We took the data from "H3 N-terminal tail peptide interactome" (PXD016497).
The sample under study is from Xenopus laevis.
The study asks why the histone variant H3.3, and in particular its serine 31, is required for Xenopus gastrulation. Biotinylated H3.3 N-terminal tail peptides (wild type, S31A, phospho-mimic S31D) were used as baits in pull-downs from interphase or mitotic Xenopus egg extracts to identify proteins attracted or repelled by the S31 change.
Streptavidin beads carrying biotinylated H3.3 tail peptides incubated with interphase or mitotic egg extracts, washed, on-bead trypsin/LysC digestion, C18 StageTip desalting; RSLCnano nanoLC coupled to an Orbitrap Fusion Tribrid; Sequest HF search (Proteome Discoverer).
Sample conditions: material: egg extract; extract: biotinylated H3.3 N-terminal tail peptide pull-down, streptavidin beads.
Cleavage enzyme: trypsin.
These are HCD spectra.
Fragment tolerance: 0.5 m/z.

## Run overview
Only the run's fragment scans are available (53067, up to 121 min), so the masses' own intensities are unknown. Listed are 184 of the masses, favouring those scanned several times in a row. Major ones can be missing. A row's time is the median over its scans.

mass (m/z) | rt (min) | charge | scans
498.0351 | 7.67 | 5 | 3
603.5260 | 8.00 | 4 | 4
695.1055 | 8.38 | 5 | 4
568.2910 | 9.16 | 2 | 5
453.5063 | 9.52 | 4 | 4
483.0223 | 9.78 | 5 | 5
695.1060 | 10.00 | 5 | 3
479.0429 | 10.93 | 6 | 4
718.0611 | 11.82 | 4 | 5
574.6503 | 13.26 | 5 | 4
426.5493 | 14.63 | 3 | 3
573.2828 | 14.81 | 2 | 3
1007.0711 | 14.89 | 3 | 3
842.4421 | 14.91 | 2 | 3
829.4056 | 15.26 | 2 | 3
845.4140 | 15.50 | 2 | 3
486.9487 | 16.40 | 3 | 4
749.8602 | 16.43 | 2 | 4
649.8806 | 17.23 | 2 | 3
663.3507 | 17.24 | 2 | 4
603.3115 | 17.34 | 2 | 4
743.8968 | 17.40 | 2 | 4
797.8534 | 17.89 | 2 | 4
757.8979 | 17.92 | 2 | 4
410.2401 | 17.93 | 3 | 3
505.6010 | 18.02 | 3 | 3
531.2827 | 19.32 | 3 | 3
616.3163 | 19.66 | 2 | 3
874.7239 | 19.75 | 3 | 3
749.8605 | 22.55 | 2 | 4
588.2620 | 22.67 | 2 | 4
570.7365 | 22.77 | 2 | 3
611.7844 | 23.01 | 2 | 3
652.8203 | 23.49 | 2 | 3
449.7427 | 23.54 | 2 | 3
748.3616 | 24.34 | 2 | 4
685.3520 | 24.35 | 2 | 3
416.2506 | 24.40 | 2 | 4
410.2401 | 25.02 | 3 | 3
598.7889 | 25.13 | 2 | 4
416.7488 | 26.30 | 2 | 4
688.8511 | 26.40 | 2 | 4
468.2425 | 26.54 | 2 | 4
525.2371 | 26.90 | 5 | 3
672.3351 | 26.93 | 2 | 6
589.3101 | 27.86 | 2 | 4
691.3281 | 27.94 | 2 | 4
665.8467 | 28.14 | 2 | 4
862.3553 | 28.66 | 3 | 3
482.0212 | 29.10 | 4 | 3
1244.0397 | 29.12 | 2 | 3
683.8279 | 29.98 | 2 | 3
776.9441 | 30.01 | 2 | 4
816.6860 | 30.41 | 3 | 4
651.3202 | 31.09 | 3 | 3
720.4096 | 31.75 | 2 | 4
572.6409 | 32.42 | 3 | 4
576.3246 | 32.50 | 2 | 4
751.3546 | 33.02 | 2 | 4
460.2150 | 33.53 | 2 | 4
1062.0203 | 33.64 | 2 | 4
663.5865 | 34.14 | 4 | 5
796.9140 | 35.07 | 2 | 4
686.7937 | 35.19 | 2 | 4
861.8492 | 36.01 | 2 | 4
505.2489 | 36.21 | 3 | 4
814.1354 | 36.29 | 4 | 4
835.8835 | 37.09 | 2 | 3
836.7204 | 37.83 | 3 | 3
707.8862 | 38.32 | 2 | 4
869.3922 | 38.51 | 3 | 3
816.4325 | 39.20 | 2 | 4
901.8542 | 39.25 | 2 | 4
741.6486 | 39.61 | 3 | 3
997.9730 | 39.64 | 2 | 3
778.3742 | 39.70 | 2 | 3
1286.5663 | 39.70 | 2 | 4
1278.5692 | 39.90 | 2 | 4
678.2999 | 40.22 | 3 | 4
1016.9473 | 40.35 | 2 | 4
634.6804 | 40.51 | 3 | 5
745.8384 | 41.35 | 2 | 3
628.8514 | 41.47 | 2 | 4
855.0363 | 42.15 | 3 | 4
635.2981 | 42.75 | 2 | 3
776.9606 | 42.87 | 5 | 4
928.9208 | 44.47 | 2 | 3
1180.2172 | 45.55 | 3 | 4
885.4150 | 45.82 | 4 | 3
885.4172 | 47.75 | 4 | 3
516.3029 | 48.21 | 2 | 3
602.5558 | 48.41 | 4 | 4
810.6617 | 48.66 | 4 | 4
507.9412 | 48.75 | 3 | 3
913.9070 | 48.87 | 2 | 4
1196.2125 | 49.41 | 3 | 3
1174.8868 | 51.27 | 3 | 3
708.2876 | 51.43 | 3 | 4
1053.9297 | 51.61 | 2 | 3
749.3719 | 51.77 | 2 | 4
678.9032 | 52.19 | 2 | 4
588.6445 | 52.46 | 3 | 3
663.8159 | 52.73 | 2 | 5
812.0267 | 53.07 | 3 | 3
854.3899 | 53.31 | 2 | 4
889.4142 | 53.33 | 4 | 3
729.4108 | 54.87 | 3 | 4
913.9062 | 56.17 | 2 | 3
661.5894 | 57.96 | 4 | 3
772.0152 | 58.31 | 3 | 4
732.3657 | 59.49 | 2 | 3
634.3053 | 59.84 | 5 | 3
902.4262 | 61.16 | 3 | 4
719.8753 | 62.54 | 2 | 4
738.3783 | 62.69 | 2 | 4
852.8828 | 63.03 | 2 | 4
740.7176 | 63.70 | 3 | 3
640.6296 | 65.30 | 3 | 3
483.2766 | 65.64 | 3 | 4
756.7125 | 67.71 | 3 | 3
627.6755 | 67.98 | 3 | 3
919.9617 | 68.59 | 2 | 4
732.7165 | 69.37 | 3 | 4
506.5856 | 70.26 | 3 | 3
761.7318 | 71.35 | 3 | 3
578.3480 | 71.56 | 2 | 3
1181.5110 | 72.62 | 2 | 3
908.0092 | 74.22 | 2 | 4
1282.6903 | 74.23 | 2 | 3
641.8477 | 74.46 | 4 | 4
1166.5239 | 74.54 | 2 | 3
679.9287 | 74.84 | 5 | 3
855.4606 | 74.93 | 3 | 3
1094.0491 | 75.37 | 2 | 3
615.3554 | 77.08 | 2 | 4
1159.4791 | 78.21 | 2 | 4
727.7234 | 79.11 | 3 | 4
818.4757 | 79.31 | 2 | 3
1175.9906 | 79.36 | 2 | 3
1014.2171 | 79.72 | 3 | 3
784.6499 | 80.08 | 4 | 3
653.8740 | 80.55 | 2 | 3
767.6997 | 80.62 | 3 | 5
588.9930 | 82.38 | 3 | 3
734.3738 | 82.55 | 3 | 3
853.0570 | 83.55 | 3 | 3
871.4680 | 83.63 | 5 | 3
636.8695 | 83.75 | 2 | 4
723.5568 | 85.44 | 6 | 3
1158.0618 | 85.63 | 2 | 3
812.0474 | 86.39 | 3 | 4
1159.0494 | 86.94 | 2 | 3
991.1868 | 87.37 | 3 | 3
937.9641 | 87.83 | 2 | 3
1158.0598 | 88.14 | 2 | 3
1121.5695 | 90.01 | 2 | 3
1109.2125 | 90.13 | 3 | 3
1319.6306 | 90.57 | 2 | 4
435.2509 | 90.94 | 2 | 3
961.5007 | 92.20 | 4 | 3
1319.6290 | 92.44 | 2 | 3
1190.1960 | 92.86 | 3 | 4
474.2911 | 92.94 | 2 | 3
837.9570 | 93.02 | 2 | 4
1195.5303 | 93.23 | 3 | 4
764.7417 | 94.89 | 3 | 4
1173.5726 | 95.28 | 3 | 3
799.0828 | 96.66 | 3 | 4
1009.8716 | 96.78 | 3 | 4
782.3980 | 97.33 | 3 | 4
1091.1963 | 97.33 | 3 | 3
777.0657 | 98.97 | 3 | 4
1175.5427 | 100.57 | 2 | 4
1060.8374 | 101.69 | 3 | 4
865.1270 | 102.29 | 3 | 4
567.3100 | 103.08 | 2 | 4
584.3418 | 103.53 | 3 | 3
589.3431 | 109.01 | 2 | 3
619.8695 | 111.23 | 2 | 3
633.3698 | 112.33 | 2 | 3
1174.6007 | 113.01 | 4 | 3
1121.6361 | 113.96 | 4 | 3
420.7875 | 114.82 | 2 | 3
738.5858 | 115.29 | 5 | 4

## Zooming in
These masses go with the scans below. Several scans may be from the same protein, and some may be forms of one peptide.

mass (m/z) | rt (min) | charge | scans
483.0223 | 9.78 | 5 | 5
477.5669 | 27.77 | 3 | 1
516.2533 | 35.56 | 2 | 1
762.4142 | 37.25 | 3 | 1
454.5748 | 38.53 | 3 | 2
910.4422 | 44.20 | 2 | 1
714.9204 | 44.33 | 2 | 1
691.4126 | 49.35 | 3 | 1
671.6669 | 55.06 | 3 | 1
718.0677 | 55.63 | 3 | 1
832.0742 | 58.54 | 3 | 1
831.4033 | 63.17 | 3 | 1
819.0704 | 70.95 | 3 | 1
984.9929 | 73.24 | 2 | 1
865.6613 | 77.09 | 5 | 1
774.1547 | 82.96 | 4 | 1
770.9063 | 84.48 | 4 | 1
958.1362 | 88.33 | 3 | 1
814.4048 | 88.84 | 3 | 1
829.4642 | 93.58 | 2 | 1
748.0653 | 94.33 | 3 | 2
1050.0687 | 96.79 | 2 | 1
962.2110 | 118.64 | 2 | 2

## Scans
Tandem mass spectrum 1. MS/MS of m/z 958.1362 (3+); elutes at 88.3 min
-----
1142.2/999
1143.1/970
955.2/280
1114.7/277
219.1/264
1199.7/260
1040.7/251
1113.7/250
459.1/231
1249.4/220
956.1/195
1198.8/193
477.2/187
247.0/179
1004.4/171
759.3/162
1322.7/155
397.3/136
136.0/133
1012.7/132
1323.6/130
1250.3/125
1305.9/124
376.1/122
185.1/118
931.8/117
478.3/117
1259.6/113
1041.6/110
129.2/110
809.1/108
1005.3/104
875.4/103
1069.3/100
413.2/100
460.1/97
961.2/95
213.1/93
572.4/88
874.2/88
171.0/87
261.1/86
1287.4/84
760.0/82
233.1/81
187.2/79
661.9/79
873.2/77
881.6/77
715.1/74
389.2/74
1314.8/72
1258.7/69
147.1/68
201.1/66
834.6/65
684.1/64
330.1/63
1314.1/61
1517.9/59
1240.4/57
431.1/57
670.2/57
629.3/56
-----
Peak annotations:
1142.2	y20^2
955.2	y16^2
219.1	a2
1113.7	y19^2
459.1	b4-H2O
1249.4	y22^2
1198.8	y21^2
477.2	b4
247.0	b2
1004.4	y17^2
759.3	y13^2
397.3	y3
136.0	imm(Y)
376.1	b3
129.2	y1-H2O
809.1	y14^2
413.2	y8^2
460.1	b4-H2O iso1
147.1	y1
1314.1	y23^2
1517.9	y13
670.2	y17^3
629.3	b6-H2O
Rank 1: DMETIGFAVYEVPREFYGQSGVHLK - 99%
From: Calpain-1 catalytic subunit (MGC81785, Q6AX93)

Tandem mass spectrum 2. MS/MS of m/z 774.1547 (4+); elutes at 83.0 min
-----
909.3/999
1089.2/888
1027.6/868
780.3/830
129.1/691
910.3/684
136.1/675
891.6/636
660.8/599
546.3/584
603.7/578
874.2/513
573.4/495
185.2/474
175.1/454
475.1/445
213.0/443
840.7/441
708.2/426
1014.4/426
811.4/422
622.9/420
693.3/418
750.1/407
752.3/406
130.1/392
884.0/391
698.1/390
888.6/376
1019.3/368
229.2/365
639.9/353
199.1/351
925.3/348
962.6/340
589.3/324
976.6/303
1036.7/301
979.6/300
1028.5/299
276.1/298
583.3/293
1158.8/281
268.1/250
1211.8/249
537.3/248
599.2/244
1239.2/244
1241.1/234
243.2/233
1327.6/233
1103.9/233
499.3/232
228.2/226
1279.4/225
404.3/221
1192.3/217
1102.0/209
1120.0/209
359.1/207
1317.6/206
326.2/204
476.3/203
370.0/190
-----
Peak annotations:
909.3	y8
780.3	y7
129.1	y1-H2O
910.3	y8 iso1
546.3	y5
185.2	a2
475.1	y4
213.0	b2
693.3	y6
750.1	y14^2
752.3	y20^3
1036.7	b18^2
276.1	y2
583.3	b5
404.3	y3
1192.3	y21^2 or b21-H2O^2
Rank 1: LVEQLKEERELLNSTTSTIESFAAQEK - 99%
From: Luc7-like protein 3 (XELAEV_18044143mg, A0A974H332)

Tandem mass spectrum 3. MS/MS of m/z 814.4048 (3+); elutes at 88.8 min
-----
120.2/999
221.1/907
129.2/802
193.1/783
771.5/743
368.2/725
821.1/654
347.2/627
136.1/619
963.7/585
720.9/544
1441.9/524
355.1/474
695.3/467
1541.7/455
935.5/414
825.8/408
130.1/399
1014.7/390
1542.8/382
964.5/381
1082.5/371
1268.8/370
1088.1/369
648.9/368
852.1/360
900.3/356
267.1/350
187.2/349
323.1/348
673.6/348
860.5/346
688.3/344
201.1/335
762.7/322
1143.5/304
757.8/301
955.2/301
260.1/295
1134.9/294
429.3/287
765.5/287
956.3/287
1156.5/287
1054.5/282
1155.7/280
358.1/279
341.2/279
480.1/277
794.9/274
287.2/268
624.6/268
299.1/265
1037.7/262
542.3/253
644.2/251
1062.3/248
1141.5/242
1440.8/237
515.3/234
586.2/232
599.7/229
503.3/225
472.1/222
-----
Peak annotations:
120.2	imm(F)
221.1	b2
129.2	y1-H2O
193.1	a2
771.5	y14^2
368.2	b3
821.1	y15^2
347.2	y3
136.1	imm(Y)
720.9	y13^2
1541.7	y14
1542.8	y14 iso1
1268.8	y11
900.3	y17^2 or b9
688.3	y6
260.1	y2
1054.5	y9
1155.7	y10
287.2	y5^2
1037.7	y20^2
644.2	b13^2
1440.8	y13
515.3	b4
Rank 1: GYFFGASAVTGDLTDNHDLISLK - 99%
From: Uncharacterized protein LOC734646 isoform X1 (lman2l.L, A0A8J1MJI0)

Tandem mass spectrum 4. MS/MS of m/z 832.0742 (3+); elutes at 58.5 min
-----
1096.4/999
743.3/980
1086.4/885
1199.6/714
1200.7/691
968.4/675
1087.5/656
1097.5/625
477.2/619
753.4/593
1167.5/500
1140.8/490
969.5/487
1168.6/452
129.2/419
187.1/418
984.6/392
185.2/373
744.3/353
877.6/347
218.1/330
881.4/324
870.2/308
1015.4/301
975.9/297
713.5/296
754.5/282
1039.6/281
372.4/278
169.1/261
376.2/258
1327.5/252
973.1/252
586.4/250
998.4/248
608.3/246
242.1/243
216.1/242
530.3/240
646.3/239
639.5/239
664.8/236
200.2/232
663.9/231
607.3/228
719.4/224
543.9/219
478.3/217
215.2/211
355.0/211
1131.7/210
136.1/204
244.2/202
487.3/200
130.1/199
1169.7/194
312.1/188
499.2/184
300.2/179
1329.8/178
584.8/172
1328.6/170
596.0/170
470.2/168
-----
Peak annotations:
1096.4	y11
1086.4	b10
1199.6	b11
968.4	y9
1087.5	b10 iso1
1097.5	y11 iso1
477.2	y5
753.4	y7
1167.5	y12
1140.8	y22^2
969.5	y9 iso1
1168.6	y12 iso1
187.1	a2
218.1	y2
881.4	y8
1015.4	b9
754.5	y7 iso1
1039.6	y10
376.2	y4
1327.5	b12
998.4	b9-NH3
608.3	y18^3
530.3	a5
646.3	y19^3
639.5	y13-H2O^2
664.8	b12^2
719.4	b14-H2O^2
543.9	b10^2
478.3	y5 iso1
215.2	b2
312.1	b3-H2O
1328.6	b12 iso1
Rank 1: LTDLDDRADALQAGASQFETSAAK - 95%
From: V-SNARE coiled-coil homology domain-containing protein (XELAEV_18037616mg, A0A974CCN6)

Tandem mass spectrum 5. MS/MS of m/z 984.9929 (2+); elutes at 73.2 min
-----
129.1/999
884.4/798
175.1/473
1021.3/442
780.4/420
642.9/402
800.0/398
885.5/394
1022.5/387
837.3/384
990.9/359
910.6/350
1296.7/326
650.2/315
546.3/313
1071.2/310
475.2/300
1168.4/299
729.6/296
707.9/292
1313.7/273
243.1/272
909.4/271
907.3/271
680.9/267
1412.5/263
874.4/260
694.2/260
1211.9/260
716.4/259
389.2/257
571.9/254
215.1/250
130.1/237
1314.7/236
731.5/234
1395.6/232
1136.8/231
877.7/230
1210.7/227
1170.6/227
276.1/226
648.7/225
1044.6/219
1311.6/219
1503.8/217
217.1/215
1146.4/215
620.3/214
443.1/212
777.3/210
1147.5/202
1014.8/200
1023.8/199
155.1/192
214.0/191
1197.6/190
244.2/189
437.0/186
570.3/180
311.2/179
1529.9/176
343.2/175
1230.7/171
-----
Against scan 2, the neutral mass is about 1124.62 Da lighter. The peaks in common include that scan's y2, y4, y5, y7 and y8.
Peak annotations:
129.1	y1-H2O
780.4	y7
1022.5	y9
546.3	y5
475.2	y4
243.1	b2
909.4	y8
215.1	a2
731.5	a7
1395.6	y13-NH3 or a13
1210.7	y11
276.1	y2
1311.6	y12
Rank 1: ELLNSTTSTIESFAAQEK - 90%
From: Luc7-like protein 3 (XELAEV_18044143mg, A0A974H332)

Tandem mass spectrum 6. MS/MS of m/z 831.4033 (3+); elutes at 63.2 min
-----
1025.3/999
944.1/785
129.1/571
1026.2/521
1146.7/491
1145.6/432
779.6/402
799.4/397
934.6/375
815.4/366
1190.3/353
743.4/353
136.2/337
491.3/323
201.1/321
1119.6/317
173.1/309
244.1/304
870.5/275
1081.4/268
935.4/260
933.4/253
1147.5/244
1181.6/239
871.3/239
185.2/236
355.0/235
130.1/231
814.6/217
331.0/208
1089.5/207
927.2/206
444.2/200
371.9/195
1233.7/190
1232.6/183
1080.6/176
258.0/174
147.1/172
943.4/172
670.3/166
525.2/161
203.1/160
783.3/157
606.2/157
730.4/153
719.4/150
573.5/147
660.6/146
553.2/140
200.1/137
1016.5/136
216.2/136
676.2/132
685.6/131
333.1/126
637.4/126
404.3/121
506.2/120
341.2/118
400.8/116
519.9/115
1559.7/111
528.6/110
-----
Peak annotations:
1025.3	y17^2
944.1	b16^2
129.1	y1-H2O
1146.7	y19^2
779.6	y13^2
815.4	y14^2
1190.3	y20^2
136.2	imm(Y)
491.3	y4
201.1	b2
1119.6	y9
173.1	a2
933.4	y8
1089.5	y18^2
444.2	b4
1232.6	y10
147.1	y1
943.4	y16^2
606.2	y5
719.4	y6
685.6	y11^2
404.3	y3
1559.7	b13
Rank 1: LSDQYEQASTHLWDVLDSKEK - 99%
From: Uncharacterized protein LOC100653491 (caprin1.L, B7ZQZ7)

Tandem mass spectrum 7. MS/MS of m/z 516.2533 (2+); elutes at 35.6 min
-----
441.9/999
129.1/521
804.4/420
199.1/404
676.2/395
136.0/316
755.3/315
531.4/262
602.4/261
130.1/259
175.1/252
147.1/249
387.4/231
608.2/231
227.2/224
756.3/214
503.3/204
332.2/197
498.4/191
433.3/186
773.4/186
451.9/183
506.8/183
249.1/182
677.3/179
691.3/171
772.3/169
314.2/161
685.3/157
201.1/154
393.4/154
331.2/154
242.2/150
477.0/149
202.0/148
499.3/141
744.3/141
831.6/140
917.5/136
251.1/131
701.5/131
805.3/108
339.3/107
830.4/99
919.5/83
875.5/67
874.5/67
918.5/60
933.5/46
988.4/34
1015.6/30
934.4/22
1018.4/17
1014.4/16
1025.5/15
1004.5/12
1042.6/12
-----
Peak annotations: nothing assigned
Rank 1: no peptide assigned

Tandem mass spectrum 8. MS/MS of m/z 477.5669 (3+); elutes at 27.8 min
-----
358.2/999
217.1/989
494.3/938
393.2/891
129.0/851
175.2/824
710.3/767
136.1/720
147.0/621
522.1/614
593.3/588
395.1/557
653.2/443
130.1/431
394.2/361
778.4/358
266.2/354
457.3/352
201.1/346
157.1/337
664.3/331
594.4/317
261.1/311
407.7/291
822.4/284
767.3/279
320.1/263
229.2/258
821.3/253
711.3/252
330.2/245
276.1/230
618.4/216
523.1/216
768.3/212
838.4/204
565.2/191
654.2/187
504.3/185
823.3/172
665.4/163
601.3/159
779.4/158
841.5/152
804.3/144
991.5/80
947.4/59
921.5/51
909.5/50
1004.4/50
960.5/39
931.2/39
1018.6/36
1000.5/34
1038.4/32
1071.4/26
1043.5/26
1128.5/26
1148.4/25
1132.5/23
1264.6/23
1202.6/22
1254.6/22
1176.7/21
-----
Peak annotations:
494.3	b4
393.2	y3
175.2	y1
522.1	y4
593.3	b5 or b10^2
395.1	b3
653.2	y5
778.4	b7
266.2	b2
157.1	y1-H2O
664.3	b6
767.3	y6
229.2	y2-NH3
821.3	y7-NH3
523.1	y4 iso1
838.4	y7
565.2	a5
654.2	y5 iso1
504.3	y4-H2O
665.4	b6 iso1
779.4	b7 iso1
909.5	b8
1018.6	y9-H2O
1038.4	b9
Rank 1: HQEVVANMEFAR - 99%
From: a variant or close relative of Uncharacterized protein LOC100653491 (caprin1.L, B7ZQZ7)

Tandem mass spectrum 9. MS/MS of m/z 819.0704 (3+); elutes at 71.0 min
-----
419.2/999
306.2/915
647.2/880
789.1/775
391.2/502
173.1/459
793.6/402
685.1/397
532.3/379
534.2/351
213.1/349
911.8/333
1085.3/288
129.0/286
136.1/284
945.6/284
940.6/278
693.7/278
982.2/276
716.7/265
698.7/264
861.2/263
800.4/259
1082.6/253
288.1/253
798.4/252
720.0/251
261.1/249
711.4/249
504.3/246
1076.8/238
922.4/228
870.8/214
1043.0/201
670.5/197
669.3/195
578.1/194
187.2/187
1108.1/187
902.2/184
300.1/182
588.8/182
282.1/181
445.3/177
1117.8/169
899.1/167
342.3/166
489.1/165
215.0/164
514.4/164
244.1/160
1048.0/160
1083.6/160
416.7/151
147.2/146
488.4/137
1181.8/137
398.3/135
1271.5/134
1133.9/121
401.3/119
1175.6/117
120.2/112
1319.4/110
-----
Peak annotations:
391.2	y3
532.3	y14^3
129.0	y1-H2O
136.1	imm(Y)
798.4	y14^2
244.1	y2-H2O
147.2	y1
Rank 1: MGGGMSKIVDGLYLGNIRDSEDK - 90%
From: Dual specificity protein phosphatase 22 (XELAEV_18022676mg, A0A974D3J1)

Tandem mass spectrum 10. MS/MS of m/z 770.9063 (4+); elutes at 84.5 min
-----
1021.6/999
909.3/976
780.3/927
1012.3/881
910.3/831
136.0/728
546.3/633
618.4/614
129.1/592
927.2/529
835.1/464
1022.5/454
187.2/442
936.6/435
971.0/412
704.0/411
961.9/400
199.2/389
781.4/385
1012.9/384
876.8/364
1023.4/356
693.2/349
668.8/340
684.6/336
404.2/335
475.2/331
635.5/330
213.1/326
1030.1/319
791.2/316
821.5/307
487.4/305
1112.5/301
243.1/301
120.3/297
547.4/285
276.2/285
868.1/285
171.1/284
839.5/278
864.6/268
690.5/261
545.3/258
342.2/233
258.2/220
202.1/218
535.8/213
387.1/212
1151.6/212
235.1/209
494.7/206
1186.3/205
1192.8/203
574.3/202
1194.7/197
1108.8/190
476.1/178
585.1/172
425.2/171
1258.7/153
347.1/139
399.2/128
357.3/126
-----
Peak annotations:
909.3	y8
780.3	y7
546.3	y5
129.1	y1-H2O
835.1	b14^2
1022.5	y9
781.4	y7 iso1
1023.4	y9 iso1
693.2	y6
404.2	y3
475.2	y4
213.1	b2
1030.1	b18^2
547.4	y5 iso1
276.2	y2
342.2	b3
387.1	y3-NH3
1151.6	b20^2
1194.7	b21^2
347.1	y6^2
Rank 1: LVEQLKEERELLTSTTSTIESFAAQEK - 99%
From: a variant or close relative of Luc7-like protein 3 (XELAEV_18044143mg, A0A974H332)

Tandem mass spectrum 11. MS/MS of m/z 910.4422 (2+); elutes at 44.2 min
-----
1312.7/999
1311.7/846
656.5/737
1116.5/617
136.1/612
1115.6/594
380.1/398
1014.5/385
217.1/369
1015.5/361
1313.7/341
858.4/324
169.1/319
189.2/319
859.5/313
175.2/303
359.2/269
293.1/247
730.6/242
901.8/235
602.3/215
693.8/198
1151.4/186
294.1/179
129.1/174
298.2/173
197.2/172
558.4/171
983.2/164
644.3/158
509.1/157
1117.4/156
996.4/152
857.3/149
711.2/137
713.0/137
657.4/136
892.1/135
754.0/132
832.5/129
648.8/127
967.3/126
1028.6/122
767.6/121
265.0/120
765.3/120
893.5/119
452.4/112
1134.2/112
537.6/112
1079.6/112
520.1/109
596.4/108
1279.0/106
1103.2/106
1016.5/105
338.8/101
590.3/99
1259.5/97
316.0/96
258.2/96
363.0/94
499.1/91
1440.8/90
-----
Peak annotations:
1311.7	y13
656.5	y13^2
136.1	imm(Y)
1115.6	y11
380.1	b3
1014.5	y10
217.1	b2
858.4	y8
189.2	a2
175.2	y1
359.2	y3
602.3	y6
558.4	y11^2
509.1	b4
1440.8	y14
Rank 1: SEYEPVTGVQQGADAIR - 99%
From: Methylthioribose-1-phosphate isomerase (mri1, Q4FZP2)

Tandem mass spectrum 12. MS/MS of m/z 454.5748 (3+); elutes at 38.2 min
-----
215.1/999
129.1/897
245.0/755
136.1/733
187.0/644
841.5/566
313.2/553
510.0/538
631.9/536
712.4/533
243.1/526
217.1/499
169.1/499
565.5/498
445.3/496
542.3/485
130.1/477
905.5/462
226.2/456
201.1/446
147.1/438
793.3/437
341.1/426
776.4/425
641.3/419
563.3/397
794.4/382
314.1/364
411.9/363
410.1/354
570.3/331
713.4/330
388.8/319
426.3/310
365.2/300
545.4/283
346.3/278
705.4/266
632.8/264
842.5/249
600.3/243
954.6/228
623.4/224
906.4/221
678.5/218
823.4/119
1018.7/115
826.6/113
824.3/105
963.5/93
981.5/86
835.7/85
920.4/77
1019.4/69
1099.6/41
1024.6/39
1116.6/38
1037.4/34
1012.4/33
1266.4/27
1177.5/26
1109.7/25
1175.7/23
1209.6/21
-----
Peak annotations:
215.1	b2
129.1	y1-H2O
187.0	a2
841.5	b8
510.0	y9^2
631.9	y11^2
905.5	y8
147.1	y1
776.4	y7
388.8	y7^2
365.2	y3
705.4	y6
842.5	b8 iso1
906.4	y8 iso1
823.4	b8-H2O
1018.7	y9
Rank 1: VDELEAALRM[Oxidation]AK - 99%

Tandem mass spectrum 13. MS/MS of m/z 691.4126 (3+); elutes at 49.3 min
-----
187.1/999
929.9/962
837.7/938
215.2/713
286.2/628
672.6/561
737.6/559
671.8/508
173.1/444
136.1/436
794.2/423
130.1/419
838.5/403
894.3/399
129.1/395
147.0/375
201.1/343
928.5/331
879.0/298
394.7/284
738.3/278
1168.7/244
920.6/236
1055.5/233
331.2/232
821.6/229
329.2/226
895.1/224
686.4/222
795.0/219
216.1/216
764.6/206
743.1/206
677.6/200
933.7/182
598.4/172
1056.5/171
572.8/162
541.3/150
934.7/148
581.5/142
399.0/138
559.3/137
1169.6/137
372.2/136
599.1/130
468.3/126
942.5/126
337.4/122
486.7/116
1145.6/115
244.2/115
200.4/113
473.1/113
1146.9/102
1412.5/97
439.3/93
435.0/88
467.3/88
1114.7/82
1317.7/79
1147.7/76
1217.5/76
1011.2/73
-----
Peak annotations:
187.1	a2
929.9	y18^2
837.7	y16^2
215.2	b2
286.2	b3
737.6	y14^2
794.2	y15^2
130.1	y1-NH3
894.3	y17^2
129.1	y1-H2O
147.0	y1
201.1	y2-NH3
928.5	b18^2
920.6	y18-H2O^2
331.2	y3
541.3	y5
581.5	b17^3 or b6-H2O
468.3	b5-H2O or y13^3
1145.6	y11
Rank 1: TLALSIATRPPATHTPLLAK - 99%
From: Treacher Collins-Franceschetti syndrome 1 S homeolog isoform X1 (tcof1.S, A0A8J0UYA2)

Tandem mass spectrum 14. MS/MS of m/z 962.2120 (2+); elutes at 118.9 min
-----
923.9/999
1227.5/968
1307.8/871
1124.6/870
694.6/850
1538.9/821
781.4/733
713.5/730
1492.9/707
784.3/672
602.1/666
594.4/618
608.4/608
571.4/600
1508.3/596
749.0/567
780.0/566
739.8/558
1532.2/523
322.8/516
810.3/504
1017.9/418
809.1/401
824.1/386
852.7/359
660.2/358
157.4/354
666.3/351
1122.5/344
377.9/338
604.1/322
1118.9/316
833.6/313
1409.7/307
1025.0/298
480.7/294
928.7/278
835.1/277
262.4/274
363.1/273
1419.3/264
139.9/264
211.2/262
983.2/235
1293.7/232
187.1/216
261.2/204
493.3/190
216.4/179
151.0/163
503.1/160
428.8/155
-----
Peak annotations: nothing assigned
Rank 1: none found

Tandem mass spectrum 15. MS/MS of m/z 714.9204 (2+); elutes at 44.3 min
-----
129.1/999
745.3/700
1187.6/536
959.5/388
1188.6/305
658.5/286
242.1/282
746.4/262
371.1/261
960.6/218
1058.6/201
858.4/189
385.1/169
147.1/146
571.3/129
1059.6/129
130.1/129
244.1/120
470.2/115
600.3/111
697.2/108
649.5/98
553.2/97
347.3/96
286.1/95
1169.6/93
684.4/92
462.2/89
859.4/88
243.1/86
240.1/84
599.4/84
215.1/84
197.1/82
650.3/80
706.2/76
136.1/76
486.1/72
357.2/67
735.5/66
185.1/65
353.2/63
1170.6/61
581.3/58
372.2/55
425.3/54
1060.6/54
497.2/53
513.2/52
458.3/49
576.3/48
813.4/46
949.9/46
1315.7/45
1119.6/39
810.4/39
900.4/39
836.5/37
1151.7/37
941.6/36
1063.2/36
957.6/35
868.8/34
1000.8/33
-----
Peak annotations:
129.1	y1-H2O
745.3	y7
1187.6	y11
959.5	y9
1188.6	y11 iso1
658.5	y12^2
242.1	b2
746.4	y7 iso1
371.1	b3
960.6	y9 iso1
1058.6	y10
858.4	y8
147.1	y1
571.3	b5
1059.6	y10 iso1
470.2	b4
649.5	y12-H2O^2
553.2	b5-H2O
347.3	y3
1169.6	b11
684.4	b6
462.2	y4
859.4	y8 iso1
353.2	b3-H2O
372.2	b3 iso1
1315.7	y12
1151.7	b11-H2O
941.6	y9-H2O
Rank 1: IKEVTLPSVDSIK - 99%
From: Treacher Collins-Franceschetti syndrome 1 S homeolog isoform X1 (tcof1.S, A0A8J0UYA2)

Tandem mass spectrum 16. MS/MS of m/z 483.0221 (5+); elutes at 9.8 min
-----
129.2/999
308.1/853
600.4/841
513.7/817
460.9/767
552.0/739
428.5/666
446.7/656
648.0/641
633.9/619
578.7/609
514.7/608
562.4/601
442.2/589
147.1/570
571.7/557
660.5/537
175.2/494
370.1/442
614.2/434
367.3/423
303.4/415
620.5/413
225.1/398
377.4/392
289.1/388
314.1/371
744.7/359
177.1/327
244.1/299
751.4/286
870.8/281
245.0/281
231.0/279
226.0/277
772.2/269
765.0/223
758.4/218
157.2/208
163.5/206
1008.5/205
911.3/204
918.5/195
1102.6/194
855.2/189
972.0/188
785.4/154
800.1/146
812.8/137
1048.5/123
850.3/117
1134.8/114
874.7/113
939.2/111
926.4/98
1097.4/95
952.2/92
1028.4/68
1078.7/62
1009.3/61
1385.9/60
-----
Peak annotations: nothing assigned
Rank 1: unidentified

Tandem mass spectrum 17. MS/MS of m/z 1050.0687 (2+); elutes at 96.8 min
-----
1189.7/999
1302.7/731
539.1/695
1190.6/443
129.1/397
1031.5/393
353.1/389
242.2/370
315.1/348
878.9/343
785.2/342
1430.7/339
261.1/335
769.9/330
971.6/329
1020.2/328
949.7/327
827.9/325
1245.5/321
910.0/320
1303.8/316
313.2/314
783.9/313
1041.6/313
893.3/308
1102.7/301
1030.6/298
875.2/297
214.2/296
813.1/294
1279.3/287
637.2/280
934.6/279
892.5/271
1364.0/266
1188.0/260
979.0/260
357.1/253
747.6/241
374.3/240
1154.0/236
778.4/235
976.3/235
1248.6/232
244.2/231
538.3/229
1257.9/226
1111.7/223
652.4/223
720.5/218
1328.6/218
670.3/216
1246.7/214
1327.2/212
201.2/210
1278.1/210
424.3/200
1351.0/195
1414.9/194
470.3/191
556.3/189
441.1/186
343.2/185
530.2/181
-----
Peak annotations:
1189.7	y11
1302.7	y12
539.1	b6-NH3
1190.6	y11 iso1
129.1	y1-H2O
1031.5	y9
353.1	b4-NH3
242.2	b2
1430.7	y13
261.1	y2
1303.8	y12 iso1
313.2	b3
1102.7	y10
214.2	a2
892.5	b9-H2O
357.1	y3-NH3
374.3	y3
244.2	y2-NH3
538.3	b6-H2O
424.3	b5-NH3
470.3	y4-NH3
556.3	b6 or y5-H2O
441.1	b5
Rank 1: QLAGADLQISASELQSILNK - 99%
From: Calpain-1 catalytic subunit (MGC81785, Q6AX93)

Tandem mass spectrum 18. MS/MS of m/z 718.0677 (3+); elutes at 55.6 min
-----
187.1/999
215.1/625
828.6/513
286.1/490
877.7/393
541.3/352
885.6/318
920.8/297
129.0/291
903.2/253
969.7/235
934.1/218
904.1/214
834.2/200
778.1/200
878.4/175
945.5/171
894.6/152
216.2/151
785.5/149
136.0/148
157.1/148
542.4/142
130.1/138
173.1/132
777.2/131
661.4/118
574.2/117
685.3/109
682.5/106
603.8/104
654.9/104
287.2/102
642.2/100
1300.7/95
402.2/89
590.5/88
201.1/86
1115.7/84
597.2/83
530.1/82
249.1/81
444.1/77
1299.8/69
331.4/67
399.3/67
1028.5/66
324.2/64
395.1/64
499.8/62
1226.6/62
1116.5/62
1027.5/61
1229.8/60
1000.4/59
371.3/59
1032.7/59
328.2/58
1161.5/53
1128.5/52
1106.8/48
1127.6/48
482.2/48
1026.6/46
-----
Peak annotations:
187.1	a2
215.1	b2
828.6	y16-H3PO4^2
286.1	b3
877.7	y16^2
541.3	y5
920.8	y18-H3PO4^2
129.0	y1-H2O
969.7	y18^2
934.1	y17^2
834.2	y15^2
542.4	y5 iso1
682.5	y12-H2O^2
201.1	y2-NH3
597.2	b12^2
444.1	y4
331.4	y3
399.3	b4
1128.5	y10
1127.6	y11-H3PO4
1026.6	y19^2
Rank 1: TLALSIATRPPATHT[Phospho]PLLAK - 50%; else TLALSIATRPPAT[Phospho]HTPLLAK - 45%
From: Treacher Collins-Franceschetti syndrome 1 S homeolog isoform X1 (tcof1.S, A0A8J0UYA2)

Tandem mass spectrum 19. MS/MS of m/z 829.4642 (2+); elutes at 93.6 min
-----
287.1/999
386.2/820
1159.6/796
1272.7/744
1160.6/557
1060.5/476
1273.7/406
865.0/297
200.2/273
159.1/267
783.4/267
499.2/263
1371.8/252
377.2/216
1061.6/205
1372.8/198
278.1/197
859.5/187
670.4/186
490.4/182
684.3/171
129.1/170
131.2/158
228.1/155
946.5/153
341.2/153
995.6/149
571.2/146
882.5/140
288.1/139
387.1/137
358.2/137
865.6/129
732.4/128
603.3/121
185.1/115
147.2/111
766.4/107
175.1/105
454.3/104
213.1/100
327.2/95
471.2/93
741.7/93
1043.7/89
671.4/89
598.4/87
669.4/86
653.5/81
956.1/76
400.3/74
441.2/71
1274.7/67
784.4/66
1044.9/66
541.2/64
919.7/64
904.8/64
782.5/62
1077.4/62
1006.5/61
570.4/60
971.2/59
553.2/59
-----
Peak annotations:
287.1	b3
386.2	b4
1159.6	y10
1272.7	y11
1160.6	y10 iso1
1060.5	y9
1273.7	y11 iso1
159.1	b2
499.2	b5
1371.8	y12
377.2	y3
1061.6	y9 iso1
1372.8	y12 iso1
278.1	y2
490.4	y4
684.3	a7
129.1	y1-H2O
946.5	y8
387.1	b4 iso1
358.2	a4
732.4	y6
603.3	y5
147.2	y1
471.2	a5
598.4	b6
570.4	a6
Rank 1: SAQVIVNDVELLVMK - 99%
From: 26S proteasome non-ATPase regulatory subunit 13 (psmd13.S, Q66IX2)

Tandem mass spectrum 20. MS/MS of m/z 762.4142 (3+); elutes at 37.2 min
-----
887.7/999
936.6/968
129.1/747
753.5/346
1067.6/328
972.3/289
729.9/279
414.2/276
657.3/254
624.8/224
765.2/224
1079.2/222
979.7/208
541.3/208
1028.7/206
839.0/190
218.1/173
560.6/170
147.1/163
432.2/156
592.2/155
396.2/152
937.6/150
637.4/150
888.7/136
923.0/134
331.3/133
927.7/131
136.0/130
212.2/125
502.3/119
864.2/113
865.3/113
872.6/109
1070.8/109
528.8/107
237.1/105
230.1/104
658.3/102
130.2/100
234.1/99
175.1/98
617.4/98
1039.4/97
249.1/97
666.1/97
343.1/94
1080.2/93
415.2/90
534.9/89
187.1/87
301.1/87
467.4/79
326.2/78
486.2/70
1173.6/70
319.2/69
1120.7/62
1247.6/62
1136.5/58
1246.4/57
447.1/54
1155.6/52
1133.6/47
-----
Peak annotations:
887.7	y17-H3PO4^2 or y16^2
936.6	y17^2
129.1	y1-H2O
753.5	y13^2
1067.6	y10
972.3	y18^2
729.9	parent-H3PO4^3
414.2	b4
624.8	y11^2 or y17^3
1079.2	y20^2
979.7	y19-H3PO4^2
541.3	y5
1028.7	y19^2
839.0	y16-H3PO4^2
218.1	y2
147.1	y1
396.2	b4-H2O
923.0	y18-H3PO4^2
331.3	y3
872.6	b17-H3PO4^2
230.1	b2
343.1	b3
415.2	b4 iso1
326.2	b3-NH3
486.2	y9^2
1120.7	b11-H3PO4
Rank 1: KTIAPPTATRT[Phospho]PEAQTPLLAK - 40%; else KTIAPPT[Phospho]ATRTPEAQTPLLAK - 30%; else KTIAPPTAT[Phospho]RTPEAQTPLLAK - 20%
From: Treacher Collins-Franceschetti syndrome 1 S homeolog isoform X1 (tcof1.S, A0A8J0UYA2)

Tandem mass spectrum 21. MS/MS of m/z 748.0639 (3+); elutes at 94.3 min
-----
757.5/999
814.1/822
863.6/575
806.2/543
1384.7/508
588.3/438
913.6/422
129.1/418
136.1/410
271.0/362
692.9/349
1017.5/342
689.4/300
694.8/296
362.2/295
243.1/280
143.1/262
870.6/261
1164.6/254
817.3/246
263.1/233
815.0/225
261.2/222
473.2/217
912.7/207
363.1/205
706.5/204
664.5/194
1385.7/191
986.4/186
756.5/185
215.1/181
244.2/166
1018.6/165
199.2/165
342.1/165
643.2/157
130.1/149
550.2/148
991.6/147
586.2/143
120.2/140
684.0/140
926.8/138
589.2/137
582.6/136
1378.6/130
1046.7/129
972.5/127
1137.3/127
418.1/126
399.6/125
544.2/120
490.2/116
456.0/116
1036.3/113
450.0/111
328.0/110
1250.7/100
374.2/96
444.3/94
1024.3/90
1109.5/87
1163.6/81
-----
Peak annotations:
863.6	y15^2
806.2	y14^2
1384.7	y12
588.3	y5
129.1	y1-H2O
136.1	imm(Y)
271.0	b3
692.9	y12^2
1017.5	y9
689.4	y6
243.1	a3
143.1	b2
1164.6	y10
817.3	y7
473.2	y4-H2O
664.5	y11^2
1385.7	y12 iso1
986.4	y17^2
1018.6	y9 iso1
120.2	imm(F)
684.0	y12-H2O^2
589.2	y5 iso1
582.6	y10^2
418.1	b4
Rank 1: AAQFVDLLGYFSLKTPQSEK - 99%
From: UBR-type domain-containing protein (XELAEV_18037980mg, A0A974HB40)

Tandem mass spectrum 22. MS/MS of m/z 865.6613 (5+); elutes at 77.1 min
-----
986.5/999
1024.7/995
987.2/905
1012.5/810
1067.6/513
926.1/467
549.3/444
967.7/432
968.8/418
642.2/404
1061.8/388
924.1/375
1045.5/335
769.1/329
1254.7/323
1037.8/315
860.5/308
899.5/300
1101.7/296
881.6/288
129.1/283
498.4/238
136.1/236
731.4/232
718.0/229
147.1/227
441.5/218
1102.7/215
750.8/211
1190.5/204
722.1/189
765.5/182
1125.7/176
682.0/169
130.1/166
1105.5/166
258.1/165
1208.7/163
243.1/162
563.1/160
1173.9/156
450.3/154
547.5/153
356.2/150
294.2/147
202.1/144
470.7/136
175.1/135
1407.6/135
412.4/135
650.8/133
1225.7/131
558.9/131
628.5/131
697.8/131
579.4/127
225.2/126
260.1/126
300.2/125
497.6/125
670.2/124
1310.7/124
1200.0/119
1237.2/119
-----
Peak annotations:
987.2	b19^2
1037.8	b20^2
860.5	y23^3 or y7-H2O
1101.7	b21^2
136.1	imm(Y)
750.8	y13^2
765.5	y6
450.3	y3
175.1	y1
Rank 1: AIIGDSYSEVSIAVARLLNTQLIPLVSHSSSAEILSDKFR + an aluminium ion in place of three protons (+23.958 Da) (site open) - 40%
From: G-protein coupled receptor family C group 6 member A (LOC108716160, A0A1L8G8N4), if the peptide is right

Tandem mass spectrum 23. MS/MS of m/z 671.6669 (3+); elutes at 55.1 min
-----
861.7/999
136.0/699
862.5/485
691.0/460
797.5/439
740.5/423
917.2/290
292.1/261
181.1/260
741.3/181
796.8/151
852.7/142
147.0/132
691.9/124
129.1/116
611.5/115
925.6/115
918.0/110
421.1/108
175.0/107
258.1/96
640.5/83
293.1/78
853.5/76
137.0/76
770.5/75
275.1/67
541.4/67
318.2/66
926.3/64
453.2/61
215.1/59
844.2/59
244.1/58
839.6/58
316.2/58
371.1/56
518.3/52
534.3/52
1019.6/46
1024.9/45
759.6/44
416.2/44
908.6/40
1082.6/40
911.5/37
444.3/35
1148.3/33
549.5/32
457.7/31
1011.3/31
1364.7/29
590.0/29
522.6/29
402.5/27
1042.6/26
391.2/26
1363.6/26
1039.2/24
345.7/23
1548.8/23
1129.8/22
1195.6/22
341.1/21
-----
Peak annotations:
861.7	y14^2
136.0	imm(Y)
691.0	y11^2
740.5	y12^2
292.1	b2
741.3	y6-NH3
796.8	y13^2
852.7	y14-H2O^2 or y14-NH3^2
611.5	y15-H2O^3
925.6	y15^2
421.1	b3
175.0	y1
640.5	y10^2
275.1	b2-NH3
453.2	y7^2
534.3	b4
416.2	y3
1363.6	y11-NH3
Rank 1: YQELVTNMEFGRELQR - 99%
From: Uncharacterized protein LOC100653491 (caprin1.L, B7ZQZ7)

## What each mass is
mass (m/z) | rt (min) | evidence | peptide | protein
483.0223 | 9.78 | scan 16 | unknown | -
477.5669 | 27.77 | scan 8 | HQEVVANMEFAR | a variant or close relative of caprin1.L
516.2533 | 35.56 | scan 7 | unknown | -
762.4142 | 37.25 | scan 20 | KTIAPPTATRT[Phospho]PEAQTPLLAK (site uncertain) | tcof1.S
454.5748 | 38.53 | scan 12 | VDELEAALRM[Oxidation]AK | -
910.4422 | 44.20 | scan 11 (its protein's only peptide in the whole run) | SEYEPVTGVQQGADAIR | mri1 (rests on one peptide)
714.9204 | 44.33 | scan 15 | IKEVTLPSVDSIK | tcof1.S
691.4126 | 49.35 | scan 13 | TLALSIATRPPATHTPLLAK | tcof1.S
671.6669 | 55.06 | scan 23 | YQELVTNMEFGRELQR | caprin1.L
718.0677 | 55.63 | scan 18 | TLALSIATRPPATHT[Phospho]PLLAK (site uncertain) | tcof1.S
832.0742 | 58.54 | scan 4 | LTDLDDRADALQAGASQFETSAAK | V-SNARE coiled-coil homology domain-containing protein (A0A974CCN6)
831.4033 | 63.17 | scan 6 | LSDQYEQASTHLWDVLDSKEK | caprin1.L
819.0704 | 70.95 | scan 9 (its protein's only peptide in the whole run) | MGGGMSKIVDGLYLGNIRDSEDK | Dual specificity protein phosphatase 22 (A0A974D3J1) (rests on one peptide)
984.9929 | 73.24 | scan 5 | ELLNSTTSTIESFAAQEK | Luc7-like protein 3 (A0A974H332)
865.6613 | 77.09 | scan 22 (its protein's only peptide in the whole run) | AIIGDSYSEVSIAVARLLNTQLIPLVSHSSSAEILSDKFR with an aluminium ion in place of three protons (+23.958 Da) (unlocalised) (only a guess) | G-protein coupled receptor family C group 6 member A (A0A1L8G8N4), if the peptide is right (rests on one peptide)
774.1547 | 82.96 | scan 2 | LVEQLKEERELLNSTTSTIESFAAQEK | Luc7-like protein 3 (A0A974H332)
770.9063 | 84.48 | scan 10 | LVEQLKEERELLTSTTSTIESFAAQEK | a variant or close relative of Luc7-like protein 3 (A0A974H332)
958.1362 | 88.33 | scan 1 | DMETIGFAVYEVPREFYGQSGVHLK | Calpain-1 catalytic subunit (Q6AX93)
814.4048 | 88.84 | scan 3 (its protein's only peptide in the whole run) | GYFFGASAVTGDLTDNHDLISLK | lman2l.L (rests on one peptide)
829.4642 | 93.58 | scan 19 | SAQVIVNDVELLVMK | psmd13.S
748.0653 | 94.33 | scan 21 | AAQFVDLLGYFSLKTPQSEK | UBR-type domain-containing protein (A0A974HB40)
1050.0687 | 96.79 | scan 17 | QLAGADLQISASELQSILNK | Calpain-1 catalytic subunit (Q6AX93)
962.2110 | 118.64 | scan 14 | unknown | -

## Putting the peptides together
- Scans 1 and 17: 2 peptides of Calpain-1 catalytic subunit (MGC81785, Q6AX93). These scans cover residues 436-460 and 552-571 of its 713 residues.
- Scans 2, 5 and 10: 3 peptides of Luc7-like protein 3 (XELAEV_18044143mg, A0A974H332) or of its close relatives.
- Scans 6, 8 and 23: 3 peptides of Uncharacterized protein LOC100653491 (caprin1.L, B7ZQZ7) or of its close relatives.
- Scans 13, 15, 18 and 20: 3 peptides of Treacher Collins-Franceschetti syndrome 1 S homeolog isoform X1 (tcof1.S, A0A8J0UYA2). These scans cover residues 339-359, 958-977 and 1428-1440 of its 1649 residues.